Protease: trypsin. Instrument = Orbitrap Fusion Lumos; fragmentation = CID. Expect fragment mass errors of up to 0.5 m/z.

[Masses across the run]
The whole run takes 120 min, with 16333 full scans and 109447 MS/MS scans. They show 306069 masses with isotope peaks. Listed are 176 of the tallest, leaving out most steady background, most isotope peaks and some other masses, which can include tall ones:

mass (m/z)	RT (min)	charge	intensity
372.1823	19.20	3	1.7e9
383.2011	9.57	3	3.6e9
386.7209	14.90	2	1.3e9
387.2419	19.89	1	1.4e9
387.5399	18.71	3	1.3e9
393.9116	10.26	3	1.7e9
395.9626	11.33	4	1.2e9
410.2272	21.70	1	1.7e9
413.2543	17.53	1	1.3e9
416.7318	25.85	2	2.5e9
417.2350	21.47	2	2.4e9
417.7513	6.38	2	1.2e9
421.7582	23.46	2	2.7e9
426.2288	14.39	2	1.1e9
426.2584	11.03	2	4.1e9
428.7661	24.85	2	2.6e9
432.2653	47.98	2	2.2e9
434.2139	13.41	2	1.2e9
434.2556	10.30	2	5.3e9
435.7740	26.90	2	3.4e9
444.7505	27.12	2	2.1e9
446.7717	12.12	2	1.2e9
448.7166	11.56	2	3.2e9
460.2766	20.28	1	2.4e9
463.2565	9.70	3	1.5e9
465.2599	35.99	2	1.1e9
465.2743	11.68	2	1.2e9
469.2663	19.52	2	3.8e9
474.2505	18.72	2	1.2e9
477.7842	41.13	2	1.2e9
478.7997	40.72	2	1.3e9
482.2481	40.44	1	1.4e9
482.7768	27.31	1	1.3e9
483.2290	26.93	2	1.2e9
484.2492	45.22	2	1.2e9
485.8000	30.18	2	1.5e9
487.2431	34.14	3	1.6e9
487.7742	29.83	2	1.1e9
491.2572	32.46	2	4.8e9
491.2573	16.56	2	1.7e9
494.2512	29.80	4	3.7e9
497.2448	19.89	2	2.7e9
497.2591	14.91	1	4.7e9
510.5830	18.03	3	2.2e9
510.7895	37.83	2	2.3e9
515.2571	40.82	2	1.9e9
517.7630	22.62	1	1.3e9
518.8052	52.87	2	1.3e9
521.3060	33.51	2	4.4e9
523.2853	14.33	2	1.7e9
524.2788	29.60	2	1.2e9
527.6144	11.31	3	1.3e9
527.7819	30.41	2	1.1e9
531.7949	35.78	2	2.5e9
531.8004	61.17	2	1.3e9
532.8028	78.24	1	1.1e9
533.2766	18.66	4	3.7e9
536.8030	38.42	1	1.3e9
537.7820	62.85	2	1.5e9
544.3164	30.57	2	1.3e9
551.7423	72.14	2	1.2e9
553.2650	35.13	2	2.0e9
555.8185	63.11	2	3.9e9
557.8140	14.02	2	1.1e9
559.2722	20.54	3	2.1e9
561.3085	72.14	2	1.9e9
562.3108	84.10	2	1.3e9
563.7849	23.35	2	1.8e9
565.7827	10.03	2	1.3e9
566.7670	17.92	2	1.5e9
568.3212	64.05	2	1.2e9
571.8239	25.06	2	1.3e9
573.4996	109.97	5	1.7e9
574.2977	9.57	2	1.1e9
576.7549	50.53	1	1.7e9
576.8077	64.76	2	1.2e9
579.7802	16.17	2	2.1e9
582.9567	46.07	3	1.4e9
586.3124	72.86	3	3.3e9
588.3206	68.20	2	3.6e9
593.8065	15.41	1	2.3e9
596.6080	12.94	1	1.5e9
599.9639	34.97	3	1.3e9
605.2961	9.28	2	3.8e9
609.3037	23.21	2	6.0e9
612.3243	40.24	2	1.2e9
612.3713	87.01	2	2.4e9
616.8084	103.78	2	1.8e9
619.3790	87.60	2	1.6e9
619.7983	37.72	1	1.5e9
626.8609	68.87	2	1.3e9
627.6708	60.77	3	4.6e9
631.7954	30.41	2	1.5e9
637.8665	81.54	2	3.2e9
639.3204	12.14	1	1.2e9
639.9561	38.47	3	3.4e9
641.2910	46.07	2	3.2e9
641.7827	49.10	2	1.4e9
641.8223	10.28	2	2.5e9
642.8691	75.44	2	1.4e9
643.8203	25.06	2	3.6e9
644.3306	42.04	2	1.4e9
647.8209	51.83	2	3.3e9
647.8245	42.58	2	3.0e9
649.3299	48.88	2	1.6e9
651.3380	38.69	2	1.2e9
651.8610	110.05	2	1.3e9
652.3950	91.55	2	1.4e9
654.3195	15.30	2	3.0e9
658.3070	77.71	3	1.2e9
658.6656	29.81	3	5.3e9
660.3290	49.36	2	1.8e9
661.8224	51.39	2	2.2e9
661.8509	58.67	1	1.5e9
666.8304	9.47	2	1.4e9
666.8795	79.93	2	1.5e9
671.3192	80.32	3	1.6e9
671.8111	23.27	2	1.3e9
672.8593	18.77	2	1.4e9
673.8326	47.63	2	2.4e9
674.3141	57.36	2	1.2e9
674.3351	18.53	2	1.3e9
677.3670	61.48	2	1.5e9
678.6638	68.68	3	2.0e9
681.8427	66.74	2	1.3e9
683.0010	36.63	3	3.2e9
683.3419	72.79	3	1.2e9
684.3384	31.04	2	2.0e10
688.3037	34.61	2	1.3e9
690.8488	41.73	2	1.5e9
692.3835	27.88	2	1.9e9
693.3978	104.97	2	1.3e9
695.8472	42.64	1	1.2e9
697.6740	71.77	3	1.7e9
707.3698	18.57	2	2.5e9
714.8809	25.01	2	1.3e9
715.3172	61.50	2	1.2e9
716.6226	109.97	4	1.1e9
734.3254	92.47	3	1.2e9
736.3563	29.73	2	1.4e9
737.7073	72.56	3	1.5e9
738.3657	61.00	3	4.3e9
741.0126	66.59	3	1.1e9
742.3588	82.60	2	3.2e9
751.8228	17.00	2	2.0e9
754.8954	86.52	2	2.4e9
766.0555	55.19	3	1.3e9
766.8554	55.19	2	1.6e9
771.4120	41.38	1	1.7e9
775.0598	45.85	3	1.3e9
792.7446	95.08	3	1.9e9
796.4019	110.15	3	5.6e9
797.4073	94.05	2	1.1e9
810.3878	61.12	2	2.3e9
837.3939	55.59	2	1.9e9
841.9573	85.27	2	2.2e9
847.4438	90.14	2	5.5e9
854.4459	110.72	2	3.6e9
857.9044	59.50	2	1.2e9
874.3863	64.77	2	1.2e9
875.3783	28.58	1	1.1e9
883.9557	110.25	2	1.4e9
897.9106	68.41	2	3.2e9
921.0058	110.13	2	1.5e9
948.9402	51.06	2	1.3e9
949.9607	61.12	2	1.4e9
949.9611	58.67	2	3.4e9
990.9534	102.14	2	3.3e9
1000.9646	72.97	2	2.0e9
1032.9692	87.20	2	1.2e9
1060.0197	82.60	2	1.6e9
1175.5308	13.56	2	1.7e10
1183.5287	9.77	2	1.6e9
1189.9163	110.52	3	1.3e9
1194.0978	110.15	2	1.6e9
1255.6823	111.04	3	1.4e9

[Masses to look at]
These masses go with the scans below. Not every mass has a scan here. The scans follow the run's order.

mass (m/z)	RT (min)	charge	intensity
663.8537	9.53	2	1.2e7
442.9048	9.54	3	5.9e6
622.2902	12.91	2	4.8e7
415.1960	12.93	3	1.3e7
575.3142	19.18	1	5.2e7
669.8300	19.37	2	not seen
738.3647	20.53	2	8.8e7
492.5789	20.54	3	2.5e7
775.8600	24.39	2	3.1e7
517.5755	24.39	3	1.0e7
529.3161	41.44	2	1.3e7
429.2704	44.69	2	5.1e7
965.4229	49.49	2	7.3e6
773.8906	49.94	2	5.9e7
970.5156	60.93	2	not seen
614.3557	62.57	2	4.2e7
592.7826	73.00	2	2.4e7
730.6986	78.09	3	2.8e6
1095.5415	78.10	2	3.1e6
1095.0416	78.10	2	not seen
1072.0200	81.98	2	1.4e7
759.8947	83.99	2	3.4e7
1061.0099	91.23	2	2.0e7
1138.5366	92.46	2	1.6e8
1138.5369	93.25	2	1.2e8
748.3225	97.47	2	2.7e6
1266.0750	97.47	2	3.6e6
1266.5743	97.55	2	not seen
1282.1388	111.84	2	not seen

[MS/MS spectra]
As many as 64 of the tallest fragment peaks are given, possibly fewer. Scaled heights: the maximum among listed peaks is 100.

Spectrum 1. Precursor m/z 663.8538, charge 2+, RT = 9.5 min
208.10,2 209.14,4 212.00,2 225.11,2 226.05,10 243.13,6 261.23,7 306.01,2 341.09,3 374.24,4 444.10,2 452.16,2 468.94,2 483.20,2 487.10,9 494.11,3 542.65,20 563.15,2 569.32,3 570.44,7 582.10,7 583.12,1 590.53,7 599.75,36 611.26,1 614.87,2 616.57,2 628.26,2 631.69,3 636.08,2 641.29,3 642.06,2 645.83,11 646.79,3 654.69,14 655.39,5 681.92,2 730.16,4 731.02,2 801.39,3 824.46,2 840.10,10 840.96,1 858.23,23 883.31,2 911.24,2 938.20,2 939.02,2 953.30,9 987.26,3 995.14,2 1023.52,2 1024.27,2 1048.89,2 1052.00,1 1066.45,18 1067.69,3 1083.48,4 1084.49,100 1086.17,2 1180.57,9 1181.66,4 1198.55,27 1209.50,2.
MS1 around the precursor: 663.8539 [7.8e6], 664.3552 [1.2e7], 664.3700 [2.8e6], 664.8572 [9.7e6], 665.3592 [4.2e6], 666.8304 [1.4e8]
Peaks accounted for: 1084.49: y10, 599.75: y11^2, 1198.55: y11, 858.23: y8, 542.65: y10^2, 1066.45: b10, 654.69: prec-H2O^2, 226.05: b2-NH3, 840.10: b8, 487.10: y4, 953.30: b9, 1180.57: b11, 261.23: y2, 1181.66: b11+i, 374.24: y3, 730.16: y6, 569.32: a6, 987.26: y9, 801.39: y7, 494.11: y9^2, 225.11: b2-H2O, 452.16: b4-NH3, 731.02: y6+i, 840.96: b8+i
Peptide matches:
  KNPEGANEIINK (firm, 99%)

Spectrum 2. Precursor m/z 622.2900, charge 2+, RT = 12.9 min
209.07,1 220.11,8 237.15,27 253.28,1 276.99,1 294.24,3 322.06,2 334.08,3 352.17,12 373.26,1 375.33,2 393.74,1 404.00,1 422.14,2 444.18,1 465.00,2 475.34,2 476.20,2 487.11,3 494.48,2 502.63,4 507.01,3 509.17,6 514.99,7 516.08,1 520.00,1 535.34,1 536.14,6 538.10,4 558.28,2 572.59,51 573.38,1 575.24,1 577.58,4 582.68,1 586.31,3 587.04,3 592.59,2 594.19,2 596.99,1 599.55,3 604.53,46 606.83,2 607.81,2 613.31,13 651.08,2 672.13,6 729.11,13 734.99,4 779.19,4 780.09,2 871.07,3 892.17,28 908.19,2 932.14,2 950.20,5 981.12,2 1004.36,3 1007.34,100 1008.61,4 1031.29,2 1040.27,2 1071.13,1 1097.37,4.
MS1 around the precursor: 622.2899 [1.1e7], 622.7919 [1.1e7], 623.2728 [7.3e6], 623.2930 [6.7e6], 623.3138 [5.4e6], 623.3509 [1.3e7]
Peaks accounted for: 1007.34: y8, 572.59: y9^2, 892.17: y7, 237.15: b2, 729.11: y6, 613.31: prec-H2O^2, 352.17: b3, 514.99: b4, 509.17: y4, 672.13: y5, 950.20: b8, 1097.37: b9, 734.99: b6, 334.08: b3-H2O, 487.11: a4, 294.24: y2, 516.08: b4+i
Peptide matches:
  VHDYGYSQFK (firm, 99%)

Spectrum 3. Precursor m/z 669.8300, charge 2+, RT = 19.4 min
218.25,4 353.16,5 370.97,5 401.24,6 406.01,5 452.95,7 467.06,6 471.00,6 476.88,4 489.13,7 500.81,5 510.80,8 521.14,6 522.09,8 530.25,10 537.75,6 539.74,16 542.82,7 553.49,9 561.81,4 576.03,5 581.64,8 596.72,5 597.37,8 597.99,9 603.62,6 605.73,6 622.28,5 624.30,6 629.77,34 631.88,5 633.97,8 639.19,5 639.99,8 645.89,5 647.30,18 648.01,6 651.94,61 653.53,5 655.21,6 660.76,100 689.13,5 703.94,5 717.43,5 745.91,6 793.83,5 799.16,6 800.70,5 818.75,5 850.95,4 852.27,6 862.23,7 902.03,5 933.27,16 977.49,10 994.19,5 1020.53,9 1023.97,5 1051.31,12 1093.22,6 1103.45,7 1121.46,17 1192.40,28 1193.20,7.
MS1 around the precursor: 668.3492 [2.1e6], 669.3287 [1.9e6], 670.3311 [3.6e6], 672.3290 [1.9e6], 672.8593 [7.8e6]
Peaks accounted for: 660.76: prec-H2O^2, 1192.40: b10, 1121.46: b9, 933.27: b7, 1051.31: y9, 1020.53: b8, 862.23: b6, 1103.45: b9-H2O, 624.30: y6, 406.01: y4
Peptide matches:
  MRYTYFASTAK (firm, 99%)

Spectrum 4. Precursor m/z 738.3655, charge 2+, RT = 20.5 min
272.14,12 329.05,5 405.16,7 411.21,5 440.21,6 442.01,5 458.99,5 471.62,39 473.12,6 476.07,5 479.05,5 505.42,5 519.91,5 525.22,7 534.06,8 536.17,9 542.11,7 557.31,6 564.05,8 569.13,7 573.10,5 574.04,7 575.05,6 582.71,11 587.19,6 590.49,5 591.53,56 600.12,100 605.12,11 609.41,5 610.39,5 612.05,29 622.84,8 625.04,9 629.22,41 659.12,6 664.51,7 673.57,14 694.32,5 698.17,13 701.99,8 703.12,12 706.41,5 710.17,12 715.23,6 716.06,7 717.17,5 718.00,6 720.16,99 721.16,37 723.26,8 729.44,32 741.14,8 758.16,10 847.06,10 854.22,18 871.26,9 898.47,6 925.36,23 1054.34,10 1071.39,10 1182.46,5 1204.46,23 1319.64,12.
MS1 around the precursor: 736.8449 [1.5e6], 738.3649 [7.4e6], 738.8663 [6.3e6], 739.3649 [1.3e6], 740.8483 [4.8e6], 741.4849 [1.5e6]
Peaks accounted for: 600.12: y10^2, 629.22: y5, 471.62: y8^2, 729.44: prec-H2O^2, 612.05: y5-NH3, 925.36: y8-NH3, 1204.46: b10, 854.22: y7-NH3, 272.14: y2, 605.12: b5, 1054.34: y9-NH3, 758.16: y6, 1071.39: y9, 847.06: b7, 871.26: y7, 536.17: y9^2, 741.14: y6-NH3, 534.06: b4, 405.16: b3, 542.11: y4, 525.22: y4-NH3, 587.19: b5-H2O, 411.21: y3-NH3, 1182.46: y10-NH3
Peptide matches:
  FEQEAIESNRPR (firm, 99%)

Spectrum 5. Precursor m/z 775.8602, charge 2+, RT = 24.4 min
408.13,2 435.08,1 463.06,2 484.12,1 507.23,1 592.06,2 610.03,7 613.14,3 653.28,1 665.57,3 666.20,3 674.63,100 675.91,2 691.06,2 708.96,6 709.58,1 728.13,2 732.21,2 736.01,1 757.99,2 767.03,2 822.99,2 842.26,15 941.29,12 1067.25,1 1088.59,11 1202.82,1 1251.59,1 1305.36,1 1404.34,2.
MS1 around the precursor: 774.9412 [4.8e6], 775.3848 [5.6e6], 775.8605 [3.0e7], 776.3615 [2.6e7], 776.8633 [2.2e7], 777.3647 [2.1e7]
Peaks accounted for: 674.63: y11^2, 842.26: y7, 941.29: y8, 1088.59: y9, 610.03: b5, 708.96: b6, 665.57: y11-H2O^2, 613.14: y5, 463.06: b4, 1404.34: b12, 728.13: y6, 1067.25: b9, 484.12: y4, 1305.36: b11
Peptide matches:
  SDPYFVNDETHVK (firm, 99%)

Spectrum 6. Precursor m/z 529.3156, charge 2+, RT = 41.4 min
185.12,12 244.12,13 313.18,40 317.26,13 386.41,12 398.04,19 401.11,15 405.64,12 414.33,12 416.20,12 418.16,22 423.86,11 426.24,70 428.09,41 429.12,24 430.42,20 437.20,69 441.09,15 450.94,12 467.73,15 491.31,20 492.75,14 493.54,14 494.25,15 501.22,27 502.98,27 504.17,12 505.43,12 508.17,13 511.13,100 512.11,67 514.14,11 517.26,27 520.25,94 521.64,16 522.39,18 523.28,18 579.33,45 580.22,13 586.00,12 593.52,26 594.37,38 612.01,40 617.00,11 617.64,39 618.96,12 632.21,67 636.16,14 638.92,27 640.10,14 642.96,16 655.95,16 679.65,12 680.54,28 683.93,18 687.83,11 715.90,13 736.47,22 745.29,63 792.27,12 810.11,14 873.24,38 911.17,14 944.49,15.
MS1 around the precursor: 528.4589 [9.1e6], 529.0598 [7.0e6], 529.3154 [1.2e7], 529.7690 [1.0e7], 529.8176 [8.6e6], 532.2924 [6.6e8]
Peaks accounted for: 520.25: prec-H2O^2, 426.24: b4, 437.20: y8^2, 632.21: y6, 745.29: y7, 313.18: b3, 873.24: y8, 418.16: y4, 944.49: y9, 401.11: y4-NH3, 508.17: b5-NH3, 792.27: b8-H2O, 185.12: b2
Peptide matches:
  IAQIVDGLTK (firm, 99%)

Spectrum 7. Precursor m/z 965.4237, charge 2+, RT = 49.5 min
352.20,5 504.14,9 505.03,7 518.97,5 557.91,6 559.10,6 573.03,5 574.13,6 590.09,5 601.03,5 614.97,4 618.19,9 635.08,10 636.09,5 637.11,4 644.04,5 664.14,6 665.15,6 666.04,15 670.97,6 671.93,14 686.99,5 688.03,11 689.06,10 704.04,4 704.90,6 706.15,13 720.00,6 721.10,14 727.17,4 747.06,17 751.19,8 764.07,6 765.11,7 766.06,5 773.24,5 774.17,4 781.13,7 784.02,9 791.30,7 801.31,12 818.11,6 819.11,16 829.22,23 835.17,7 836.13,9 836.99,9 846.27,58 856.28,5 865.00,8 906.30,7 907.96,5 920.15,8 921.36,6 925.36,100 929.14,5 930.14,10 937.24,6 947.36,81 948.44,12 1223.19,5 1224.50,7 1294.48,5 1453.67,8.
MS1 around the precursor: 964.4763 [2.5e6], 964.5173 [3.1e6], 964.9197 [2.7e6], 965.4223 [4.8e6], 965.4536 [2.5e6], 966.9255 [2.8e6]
Peaks accounted for: 706.15: b6, 688.03: b6-H2O, 635.08: y5, 504.14: y4, 618.19: y5-NH3, 906.30: y8, 835.17: y7, 764.07: y6, 636.09: y5+i
Peptide matches:
  EAFETQDNSAAEMDLTR as its M+2 isotope (fair, 75%)
  anything else (speculative, 25%)

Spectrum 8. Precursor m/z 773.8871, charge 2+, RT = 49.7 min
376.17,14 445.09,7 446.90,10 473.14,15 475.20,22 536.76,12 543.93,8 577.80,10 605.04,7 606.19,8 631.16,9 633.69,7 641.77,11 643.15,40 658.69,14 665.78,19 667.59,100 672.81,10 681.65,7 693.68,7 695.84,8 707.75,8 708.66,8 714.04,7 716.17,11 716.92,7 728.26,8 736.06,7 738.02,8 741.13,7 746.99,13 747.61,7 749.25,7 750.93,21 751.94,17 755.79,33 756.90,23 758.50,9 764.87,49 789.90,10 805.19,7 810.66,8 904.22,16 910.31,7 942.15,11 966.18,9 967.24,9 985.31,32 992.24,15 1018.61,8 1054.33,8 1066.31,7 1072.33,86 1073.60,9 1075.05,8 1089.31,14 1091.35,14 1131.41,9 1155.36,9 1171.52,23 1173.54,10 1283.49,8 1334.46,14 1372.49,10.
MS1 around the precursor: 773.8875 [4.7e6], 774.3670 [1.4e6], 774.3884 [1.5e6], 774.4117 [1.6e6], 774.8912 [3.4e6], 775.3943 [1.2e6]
Peaks accounted for: 667.59: y11^2, 1072.33: y9, 764.87: prec-H2O^2, 643.15: y6, 985.31: y8, 1171.52: y10, 475.20: b4 or y4, 904.22: b7, 1334.46: y11, 376.17: b3, 536.76: y9^2, 1372.49: b12, 1173.54: b10, 1155.36: b10-H2O, 1283.49: b11-H2O
Peptide matches:
  IVYVSC[Nethylmaleimide]NPATQAR (firm, 99%)

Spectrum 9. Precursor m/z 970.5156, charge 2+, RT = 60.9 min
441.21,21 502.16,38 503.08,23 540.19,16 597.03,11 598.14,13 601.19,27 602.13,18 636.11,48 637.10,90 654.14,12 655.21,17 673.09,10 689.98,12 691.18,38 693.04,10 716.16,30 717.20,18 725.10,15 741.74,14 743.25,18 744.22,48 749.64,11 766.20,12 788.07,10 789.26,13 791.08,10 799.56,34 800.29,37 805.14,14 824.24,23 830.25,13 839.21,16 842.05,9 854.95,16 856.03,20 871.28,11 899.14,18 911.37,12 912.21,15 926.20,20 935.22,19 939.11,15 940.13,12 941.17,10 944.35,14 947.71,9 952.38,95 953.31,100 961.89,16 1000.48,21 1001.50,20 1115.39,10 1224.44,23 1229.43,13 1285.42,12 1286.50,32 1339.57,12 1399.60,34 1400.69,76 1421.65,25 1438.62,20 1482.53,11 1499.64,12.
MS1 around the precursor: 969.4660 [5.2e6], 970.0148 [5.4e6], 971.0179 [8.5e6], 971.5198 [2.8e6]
Peaks accounted for: -
Peptide matches: not identified

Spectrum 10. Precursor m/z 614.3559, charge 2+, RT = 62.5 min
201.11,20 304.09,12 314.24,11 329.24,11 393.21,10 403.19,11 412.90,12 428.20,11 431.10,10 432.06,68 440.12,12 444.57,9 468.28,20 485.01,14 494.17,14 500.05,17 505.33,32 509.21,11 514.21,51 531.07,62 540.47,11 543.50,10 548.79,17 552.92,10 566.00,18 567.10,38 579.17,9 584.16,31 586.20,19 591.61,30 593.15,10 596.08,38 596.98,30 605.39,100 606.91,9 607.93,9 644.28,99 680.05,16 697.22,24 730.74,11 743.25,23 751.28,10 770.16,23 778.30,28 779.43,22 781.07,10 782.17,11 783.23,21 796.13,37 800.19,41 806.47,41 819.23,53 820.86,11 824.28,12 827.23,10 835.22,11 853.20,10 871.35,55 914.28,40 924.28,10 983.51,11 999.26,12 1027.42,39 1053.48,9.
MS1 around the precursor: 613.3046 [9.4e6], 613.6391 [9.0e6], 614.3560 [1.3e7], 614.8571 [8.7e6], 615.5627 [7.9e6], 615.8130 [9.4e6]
Peaks accounted for: 605.39: prec-H2O^2, 644.28: y5, 432.06: y3, 531.07: y4, 514.21: y9^2, 800.19: y7, 914.28: y8, 1027.42: y9, 567.10: b6-NH3, 584.16: b6, 778.30: b8-H2O, 697.22: b7, 743.25: y6, 783.23: y7-NH3, 485.01: b5, 304.09: y2, 428.20: b4, 924.28: b9, 1053.48: b10
Peptide matches:
  SLLNGVLVQER (firm, 99%)

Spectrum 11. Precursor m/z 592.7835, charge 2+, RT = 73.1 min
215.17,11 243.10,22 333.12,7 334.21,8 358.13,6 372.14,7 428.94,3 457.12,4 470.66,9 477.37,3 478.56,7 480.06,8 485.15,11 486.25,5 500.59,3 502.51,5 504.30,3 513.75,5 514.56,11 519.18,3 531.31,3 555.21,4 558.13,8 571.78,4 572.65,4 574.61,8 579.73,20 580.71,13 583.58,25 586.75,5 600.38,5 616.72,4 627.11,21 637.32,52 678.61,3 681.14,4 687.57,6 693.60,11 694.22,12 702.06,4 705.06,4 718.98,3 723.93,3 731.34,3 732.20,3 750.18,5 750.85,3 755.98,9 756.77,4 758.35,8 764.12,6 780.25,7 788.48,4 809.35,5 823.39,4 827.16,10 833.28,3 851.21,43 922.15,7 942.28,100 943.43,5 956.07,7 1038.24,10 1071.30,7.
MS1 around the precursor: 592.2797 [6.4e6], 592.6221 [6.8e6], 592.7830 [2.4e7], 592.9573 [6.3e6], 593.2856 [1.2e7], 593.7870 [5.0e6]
Peaks accounted for: 942.28: y7, 583.58: prec-H2O^2, 243.10: b2, 627.11: y4, 827.16: y6, 1038.24: b8, 755.98: y5, 558.13: b5, 480.06: y3, 333.12: y2, 1071.30: y8, 358.13: b3, 943.43: y7+i, 809.35: y6-H2O, 705.06: b6, 428.94: b4
Peptide matches:
  LEDAEFFWK (firm, 99%)

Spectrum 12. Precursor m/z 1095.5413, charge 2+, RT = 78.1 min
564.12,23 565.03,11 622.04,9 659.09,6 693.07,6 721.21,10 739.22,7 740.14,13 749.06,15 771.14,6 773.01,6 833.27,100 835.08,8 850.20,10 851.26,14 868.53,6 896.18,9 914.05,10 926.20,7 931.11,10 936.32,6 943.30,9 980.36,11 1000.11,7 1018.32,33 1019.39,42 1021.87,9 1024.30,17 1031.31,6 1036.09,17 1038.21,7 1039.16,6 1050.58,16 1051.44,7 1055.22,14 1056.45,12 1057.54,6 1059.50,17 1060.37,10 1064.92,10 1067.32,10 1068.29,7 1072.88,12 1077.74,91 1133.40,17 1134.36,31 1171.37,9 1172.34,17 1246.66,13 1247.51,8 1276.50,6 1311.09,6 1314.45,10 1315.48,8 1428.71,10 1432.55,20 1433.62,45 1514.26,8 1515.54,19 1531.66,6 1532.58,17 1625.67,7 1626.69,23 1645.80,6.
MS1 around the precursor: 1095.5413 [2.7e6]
Peaks accounted for: 833.27: y7-NH3, 1018.32: y9, 564.12: y4, 1626.69: y15-H2O, 1432.55: y13, 1133.40: y10, 1056.45: b10, 565.03: y4+i, 850.20: y7, 1171.37: b11, 943.30: b9, 926.20: b9-NH3, 1625.67: b16, 739.22: b7-H2O, 1531.66: y14, 1057.54: b10+i
Peptide matches:
  ELNSTLVGEIDPATGQPEYR as its M+1 isotope (good, 85%)
  anything else (speculative, 15%)

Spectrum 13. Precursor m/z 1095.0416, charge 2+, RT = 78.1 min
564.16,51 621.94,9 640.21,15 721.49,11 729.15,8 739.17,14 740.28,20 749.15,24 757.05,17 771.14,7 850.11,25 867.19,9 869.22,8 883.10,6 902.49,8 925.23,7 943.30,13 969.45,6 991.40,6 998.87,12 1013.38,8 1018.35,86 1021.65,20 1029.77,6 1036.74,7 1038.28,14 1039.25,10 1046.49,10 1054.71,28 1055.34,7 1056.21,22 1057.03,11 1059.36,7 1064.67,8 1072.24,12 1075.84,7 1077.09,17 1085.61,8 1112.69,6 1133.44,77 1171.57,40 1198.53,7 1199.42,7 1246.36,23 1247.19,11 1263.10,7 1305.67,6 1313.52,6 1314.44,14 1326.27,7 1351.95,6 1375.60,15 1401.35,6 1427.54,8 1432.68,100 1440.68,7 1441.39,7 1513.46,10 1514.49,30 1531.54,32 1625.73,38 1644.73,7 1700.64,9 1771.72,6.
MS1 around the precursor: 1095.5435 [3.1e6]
Peaks accounted for: 1432.68: y13, 1018.35: y9, 1133.44: y10, 564.16: y4, 1171.57: b11, 1625.73: b16, 1531.54: y14, 1514.49: y14-NH3, 850.11: y7, 749.15: y6, 1246.36: y11, 1056.21: b10, 740.28: b7-NH3, 1375.60: y12, 640.21: b6-H2O, 739.17: b7-H2O, 1038.28: b10-H2O, 943.30: b9, 1247.19: y11+i, 1057.03: b10+i, 1513.46: y14-H2O, 1039.25: b10-H2O+i, 729.15: a7, 1644.73: y15, 1440.68: b14, 925.23: b9-H2O
Peptide matches:
  ELNSTLVGEIDPATGQPEYR (firm, 99%)

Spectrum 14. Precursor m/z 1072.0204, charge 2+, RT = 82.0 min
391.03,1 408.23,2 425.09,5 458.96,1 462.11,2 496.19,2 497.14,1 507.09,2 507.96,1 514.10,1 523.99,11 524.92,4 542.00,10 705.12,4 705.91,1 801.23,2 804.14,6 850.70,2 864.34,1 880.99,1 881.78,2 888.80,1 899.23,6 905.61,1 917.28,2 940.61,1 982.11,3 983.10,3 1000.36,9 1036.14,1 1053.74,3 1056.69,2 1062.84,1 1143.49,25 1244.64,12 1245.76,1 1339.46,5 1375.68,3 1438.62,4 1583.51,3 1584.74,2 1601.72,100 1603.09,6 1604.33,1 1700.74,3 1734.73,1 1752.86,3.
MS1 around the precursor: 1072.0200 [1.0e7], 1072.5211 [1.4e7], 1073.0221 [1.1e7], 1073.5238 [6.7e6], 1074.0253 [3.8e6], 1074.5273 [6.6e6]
Peaks accounted for: 1601.72: y14, 1143.49: y10, 1244.64: y11, 523.99: b5-H2O or y9^2, 542.00: b5, 1000.36: b9, 899.23: b8, 804.14: y7, 425.09: b4-H2O, 1339.46: b12, 1438.62: b13, 705.12: y6, 1375.68: y12, 1583.51: y14-H2O, 1700.74: y15, 1752.86: b16, 1245.76: y11+i
Peptide matches:
  EGQQVPEMTPEIVNSISER (firm, 99%)

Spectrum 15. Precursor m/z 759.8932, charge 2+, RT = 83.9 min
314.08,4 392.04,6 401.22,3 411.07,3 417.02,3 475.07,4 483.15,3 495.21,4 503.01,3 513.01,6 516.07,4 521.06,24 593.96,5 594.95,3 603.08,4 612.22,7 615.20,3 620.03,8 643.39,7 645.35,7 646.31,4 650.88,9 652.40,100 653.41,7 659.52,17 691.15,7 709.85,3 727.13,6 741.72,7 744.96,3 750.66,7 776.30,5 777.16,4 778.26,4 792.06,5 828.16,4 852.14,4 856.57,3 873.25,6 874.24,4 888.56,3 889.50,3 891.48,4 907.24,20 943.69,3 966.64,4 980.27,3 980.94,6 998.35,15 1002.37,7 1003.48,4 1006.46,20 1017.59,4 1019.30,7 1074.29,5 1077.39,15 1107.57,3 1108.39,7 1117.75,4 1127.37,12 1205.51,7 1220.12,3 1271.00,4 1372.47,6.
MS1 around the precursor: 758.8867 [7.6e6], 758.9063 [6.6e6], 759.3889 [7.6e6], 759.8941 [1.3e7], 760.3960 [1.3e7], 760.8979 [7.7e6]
Peaks accounted for: 521.06: y4, 1006.46: y9, 907.24: y8, 659.52: y12^2, 998.35: b10, 1077.39: y10, 1127.37: b11, 650.88: y12-H2O^2, 620.03: y5, 691.15: y6, 612.22: b6, 1205.51: y11, 392.04: y3, 1372.47: b13, 314.08: b3, 495.21: b5-H2O
Peptide matches:
  SLLQAVDTAVEMNK (firm, 99%)

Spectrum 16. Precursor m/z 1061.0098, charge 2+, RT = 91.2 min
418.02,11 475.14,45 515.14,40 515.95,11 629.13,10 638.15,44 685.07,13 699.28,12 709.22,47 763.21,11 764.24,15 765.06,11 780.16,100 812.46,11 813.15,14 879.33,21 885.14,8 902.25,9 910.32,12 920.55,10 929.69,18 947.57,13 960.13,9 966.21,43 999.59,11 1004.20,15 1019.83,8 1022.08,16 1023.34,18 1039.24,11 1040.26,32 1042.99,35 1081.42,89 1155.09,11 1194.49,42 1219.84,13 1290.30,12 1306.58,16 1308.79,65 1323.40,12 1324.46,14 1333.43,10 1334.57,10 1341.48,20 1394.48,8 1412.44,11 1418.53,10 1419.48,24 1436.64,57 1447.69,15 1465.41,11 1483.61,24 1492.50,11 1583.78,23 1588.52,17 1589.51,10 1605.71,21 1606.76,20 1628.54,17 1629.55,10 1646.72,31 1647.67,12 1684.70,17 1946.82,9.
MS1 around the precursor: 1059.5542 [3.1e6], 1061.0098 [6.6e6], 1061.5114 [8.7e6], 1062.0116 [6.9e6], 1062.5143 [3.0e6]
Peaks accounted for: 780.16: y8, 1081.42: y11, 1308.79: y13, 1436.64: y14, 709.22: y7, 475.14: y5, 638.15: y6, 966.21: y10, 1194.49: y12, 1040.26: b9, 1646.72: b15, 1419.48: y14-NH3, 1483.61: b14, 1583.78: y15, 879.33: y9, 1341.48: b12, 1023.34: b9-NH3, 1684.70: y16, 1628.54: b15-H2O, 813.15: b7, 1324.46: b12-NH3, 685.07: b6, 1323.40: b12-H2O, 1647.67: b15+i, 910.32: b8-NH3, 1465.41: b14-H2O, 763.21: y8-NH3, 1412.44: b13, 418.02: y4, 1418.53: y14-H2O, 1946.82: a19, 1394.48: b13-H2O
Peptide matches:
  FDSSTFQNIDSVAAYGTAVK (firm, 99%)

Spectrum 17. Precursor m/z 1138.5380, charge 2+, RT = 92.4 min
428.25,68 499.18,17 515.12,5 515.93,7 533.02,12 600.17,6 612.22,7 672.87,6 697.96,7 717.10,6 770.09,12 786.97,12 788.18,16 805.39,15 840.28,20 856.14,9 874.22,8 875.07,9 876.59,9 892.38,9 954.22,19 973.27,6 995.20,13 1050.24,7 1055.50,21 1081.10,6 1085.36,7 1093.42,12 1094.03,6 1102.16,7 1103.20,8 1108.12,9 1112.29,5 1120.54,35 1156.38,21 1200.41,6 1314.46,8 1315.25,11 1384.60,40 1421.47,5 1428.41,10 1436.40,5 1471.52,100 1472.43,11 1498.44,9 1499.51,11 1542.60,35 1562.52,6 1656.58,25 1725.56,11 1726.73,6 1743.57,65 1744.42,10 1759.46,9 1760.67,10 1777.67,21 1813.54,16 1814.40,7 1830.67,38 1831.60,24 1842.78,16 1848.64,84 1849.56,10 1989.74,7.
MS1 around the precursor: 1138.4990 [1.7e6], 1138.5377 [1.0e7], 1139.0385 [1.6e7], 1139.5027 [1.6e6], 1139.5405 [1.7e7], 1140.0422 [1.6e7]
Peaks accounted for: 1471.52: y12, 1848.64: b16, 428.25: y4, 1743.57: y15, 1384.60: y11, 1830.67: b16-H2O, 1120.54: b10, 1542.60: y13, 1656.58: y14, 1156.38: y10, 1777.67: b15, 1055.50: y9, 840.28: y7, 954.22: y8, 499.18: y5, 788.18: b8-NH3, 1842.78: y16, 805.39: b8, 995.20: y17^2, 533.02: b5, 1472.43: y12+i, 1725.56: y15-H2O, 1744.42: y15+i, 1849.56: b16+i, 1759.46: b15-H2O, 875.07: b9-NH3, 892.38: b9, 874.22: b9-H2O, 1103.20: b10-NH3, 1102.16: b10-H2O, 1989.74: y17, 515.93: b5-NH3, 612.22: y6, 717.10: b7-NH3, 1436.40: b13, 515.12: b5-H2O
Peptide matches:
  GTQFVSNASC[Nethylmaleimide]TTNC[Nethylmaleimide]LAPIAK (firm, 99%)

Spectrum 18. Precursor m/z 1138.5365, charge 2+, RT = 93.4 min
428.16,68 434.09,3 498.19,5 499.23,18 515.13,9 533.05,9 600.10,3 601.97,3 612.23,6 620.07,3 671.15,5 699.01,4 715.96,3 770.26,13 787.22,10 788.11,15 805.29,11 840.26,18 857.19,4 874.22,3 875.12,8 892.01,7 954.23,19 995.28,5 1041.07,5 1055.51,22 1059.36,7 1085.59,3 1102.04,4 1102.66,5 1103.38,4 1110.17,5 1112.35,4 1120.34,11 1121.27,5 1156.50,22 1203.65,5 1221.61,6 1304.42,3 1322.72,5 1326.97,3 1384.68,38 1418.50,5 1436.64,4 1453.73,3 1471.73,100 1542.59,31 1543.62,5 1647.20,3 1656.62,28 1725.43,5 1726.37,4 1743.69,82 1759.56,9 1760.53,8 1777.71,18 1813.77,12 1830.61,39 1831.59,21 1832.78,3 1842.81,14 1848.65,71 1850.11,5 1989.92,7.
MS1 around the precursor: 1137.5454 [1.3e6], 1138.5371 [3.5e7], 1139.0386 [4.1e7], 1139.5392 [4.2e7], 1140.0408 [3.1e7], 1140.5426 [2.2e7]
Same precursor as scan 17. Recurring here: scan 17's y11, y12, y13, y14, y15, y16, y17 and y17^2.
Peaks accounted for: 1471.73: y12, 1743.69: y15, 1848.65: b16, 428.16: y4, 1830.61: b16-H2O, 1384.68: y11, 1542.59: y13, 1656.62: y14, 1055.51: y9, 1156.50: y10, 1831.59: b16-H2O+i, 954.23: y8, 1777.71: b15, 840.26: y7, 499.23: y5, 788.11: b8-NH3, 1842.81: y16, 1120.34: b10, 805.29: b8, 787.22: b8-H2O, 533.05: b5, 515.13: b5-H2O, 1759.56: b15-H2O, 1059.36: y18^2, 1989.92: y17, 612.23: y6, 1221.61: b11, 1121.27: b10+i, 1110.17: y19^2, 1543.62: y13+i, 995.28: y17^2, 1418.50: b13-H2O, 1436.64: b13, 1103.38: b10-NH3, 874.22: b9-H2O, 434.09: b4, 620.07: b6, 1304.42: b12-H2O
Peptide matches:
  GTQFVSNASC[Nethylmaleimide]TTNC[Nethylmaleimide]LAPIAK (firm, 99%)

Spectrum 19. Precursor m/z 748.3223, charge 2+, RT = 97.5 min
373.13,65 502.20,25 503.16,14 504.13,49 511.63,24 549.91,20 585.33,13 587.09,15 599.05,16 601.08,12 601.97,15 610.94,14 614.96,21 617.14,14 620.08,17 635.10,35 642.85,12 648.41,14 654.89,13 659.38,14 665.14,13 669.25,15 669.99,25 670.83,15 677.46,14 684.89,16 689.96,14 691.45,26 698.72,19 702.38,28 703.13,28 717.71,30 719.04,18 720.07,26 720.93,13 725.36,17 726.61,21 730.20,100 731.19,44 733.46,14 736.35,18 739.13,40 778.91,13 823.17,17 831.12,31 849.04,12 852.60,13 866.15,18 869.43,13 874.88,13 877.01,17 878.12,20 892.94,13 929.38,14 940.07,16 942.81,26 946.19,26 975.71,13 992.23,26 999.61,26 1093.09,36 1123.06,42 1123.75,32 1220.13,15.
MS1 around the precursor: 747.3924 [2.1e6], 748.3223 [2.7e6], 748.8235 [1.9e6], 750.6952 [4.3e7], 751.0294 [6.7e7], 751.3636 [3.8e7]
Peaks accounted for: 373.13: y3, 504.13: y4, 1123.06: b9, 739.13: prec-H2O^2, 1093.09: y8, 831.12: y6, 946.19: y7, 992.23: b8, 549.91: b5, 1220.13: b10, 892.94: b7, 665.14: b6
Peptide matches:
  GVDMFDC[Nethylmaleimide]VMPTR (firm, 99%)

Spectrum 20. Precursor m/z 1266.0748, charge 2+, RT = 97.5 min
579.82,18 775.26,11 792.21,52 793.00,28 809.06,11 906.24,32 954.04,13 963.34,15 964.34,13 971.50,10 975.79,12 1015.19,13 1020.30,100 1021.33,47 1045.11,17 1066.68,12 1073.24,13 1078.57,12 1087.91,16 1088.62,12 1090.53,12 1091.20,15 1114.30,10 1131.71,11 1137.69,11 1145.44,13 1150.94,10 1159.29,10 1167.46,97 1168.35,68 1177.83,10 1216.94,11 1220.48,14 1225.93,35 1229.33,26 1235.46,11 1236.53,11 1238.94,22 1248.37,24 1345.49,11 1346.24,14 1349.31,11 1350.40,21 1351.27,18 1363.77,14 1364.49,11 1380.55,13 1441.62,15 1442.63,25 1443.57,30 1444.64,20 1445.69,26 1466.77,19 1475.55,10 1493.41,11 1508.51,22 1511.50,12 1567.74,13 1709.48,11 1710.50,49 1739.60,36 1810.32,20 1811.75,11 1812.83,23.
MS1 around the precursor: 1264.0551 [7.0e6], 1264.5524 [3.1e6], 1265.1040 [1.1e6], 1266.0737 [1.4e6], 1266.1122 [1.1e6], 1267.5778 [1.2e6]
Peaks accounted for: 1020.30: y9, 1167.46: y10, 1168.35: y10+i, 792.21: y6, 1021.33: y9+i, 906.24: y7, 963.34: y8, 1493.41: b14-NH3, 775.26: y6-NH3, 1345.49: b13-H2O
Peptide matches:
  TTSDMADVSDQLVFGGNPDYIER as its M+1 isotope (tentative, 50%)
  TTSDMADVSDQLVFGGN[Deamidated]PDYIER (speculative, 35%)
  anything else (speculative, 15%)
The extra dalton could be deamidation or an isotope peak.

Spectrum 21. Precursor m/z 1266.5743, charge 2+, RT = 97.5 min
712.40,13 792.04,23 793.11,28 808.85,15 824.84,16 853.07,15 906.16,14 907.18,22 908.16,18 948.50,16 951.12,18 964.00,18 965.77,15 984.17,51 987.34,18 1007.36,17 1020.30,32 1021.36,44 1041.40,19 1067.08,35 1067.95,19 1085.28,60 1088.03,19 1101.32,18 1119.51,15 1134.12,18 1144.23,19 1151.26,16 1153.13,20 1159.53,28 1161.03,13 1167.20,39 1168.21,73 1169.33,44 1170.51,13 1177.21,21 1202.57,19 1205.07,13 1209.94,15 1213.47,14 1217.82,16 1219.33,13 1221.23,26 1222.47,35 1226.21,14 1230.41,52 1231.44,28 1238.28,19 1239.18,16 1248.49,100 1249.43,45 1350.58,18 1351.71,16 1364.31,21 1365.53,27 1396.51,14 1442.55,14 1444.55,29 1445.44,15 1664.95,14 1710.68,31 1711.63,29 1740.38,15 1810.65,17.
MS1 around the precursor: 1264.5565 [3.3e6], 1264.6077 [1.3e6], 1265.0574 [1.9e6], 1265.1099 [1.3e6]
Peaks accounted for: 1168.21: y10, 1021.36: y9, 1169.33: y10+i, 1710.68: y15, 1711.63: y15+i, 793.11: a8, 792.04: y6, 907.18: y7, 964.00: y8, 1151.26: b11
Peptide matches:
  TTSDMADVSDQLVFGGN[Deamidated]PDYIER as its M+1 isotope (speculative, 15%)
  TTSDMADVSDQLVFGGNPDYIER as its M+2 isotope (speculative, 15%)
  anything else (fair, 70%)
The extra dalton could be deamidation or an isotope peak.

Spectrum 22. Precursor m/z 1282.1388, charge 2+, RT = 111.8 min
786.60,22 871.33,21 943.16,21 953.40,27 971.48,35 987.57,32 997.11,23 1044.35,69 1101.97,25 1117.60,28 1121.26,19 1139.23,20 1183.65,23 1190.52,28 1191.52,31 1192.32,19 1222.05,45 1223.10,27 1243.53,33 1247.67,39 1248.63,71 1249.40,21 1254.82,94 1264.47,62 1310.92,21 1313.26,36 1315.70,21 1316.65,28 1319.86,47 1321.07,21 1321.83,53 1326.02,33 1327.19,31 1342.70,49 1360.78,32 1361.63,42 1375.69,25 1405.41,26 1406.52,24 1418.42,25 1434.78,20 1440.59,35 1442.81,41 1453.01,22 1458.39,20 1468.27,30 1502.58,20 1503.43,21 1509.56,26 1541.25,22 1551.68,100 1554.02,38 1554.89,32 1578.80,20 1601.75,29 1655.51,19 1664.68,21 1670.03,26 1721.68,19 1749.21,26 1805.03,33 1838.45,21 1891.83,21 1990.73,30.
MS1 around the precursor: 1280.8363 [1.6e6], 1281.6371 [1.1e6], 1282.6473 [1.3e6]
Peaks accounted for: 1248.63: y10, 1044.35: y8, 1361.63: y11, 1805.03: y15, 1191.52: y9, 1990.73: y16, 1101.97: y18^2, 1503.43: b14-NH3+i, 1315.70: b12, 1502.58: b14-NH3
Peptide matches:
  TTGTVIWDSQLLGFTFN[Deamidated]DMFIR (tentative, 50%)
  TTGTVIWDSQLLGFTFNDMFIR as its M+1 isotope (speculative, 10%)
  anything else (tentative, 40%)
The extra dalton could be deamidation or an isotope peak.

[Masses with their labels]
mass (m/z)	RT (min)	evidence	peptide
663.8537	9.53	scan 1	KNPEGANEIINK
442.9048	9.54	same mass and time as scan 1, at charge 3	KNPEGANEIINK
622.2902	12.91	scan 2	VHDYGYSQFK
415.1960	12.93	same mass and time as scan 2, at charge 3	VHDYGYSQFK
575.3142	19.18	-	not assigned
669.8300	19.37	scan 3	MRYTYFASTAK
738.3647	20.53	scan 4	FEQEAIESNRPR
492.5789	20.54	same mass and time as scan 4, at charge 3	FEQEAIESNRPR
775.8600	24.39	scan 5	SDPYFVNDETHVK
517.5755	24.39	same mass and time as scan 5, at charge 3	SDPYFVNDETHVK
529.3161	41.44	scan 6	IAQIVDGLTK
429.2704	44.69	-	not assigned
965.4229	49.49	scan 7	EAFETQDNSAAEMDLTR as its M+2 isotope (uncertain)
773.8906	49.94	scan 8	IVYVSC[Nethylmaleimide]NPATQAR
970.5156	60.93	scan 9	not assigned
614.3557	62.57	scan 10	SLLNGVLVQER
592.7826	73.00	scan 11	LEDAEFFWK
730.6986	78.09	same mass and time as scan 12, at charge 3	ELNSTLVGEIDPATGQPEYR as its M+1 isotope
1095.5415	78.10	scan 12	ELNSTLVGEIDPATGQPEYR as its M+1 isotope
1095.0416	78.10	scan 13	ELNSTLVGEIDPATGQPEYR
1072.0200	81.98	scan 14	EGQQVPEMTPEIVNSISER
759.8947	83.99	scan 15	SLLQAVDTAVEMNK
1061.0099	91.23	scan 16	FDSSTFQNIDSVAAYGTAVK
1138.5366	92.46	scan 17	GTQFVSNASC[Nethylmaleimide]TTNC[Nethylmaleimide]LAPIAK
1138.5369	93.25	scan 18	GTQFVSNASC[Nethylmaleimide]TTNC[Nethylmaleimide]LAPIAK
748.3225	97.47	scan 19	GVDMFDC[Nethylmaleimide]VMPTR
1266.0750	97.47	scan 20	TTSDMADVSDQLVFGGNPDYIER as its M+1 isotope (uncertain)
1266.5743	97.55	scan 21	TTSDMADVSDQLVFGGN[Deamidated]PDYIER as its M+1 isotope (only a guess)
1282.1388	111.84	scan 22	TTGTVIWDSQLLGFTFN[Deamidated]DMFIR (uncertain)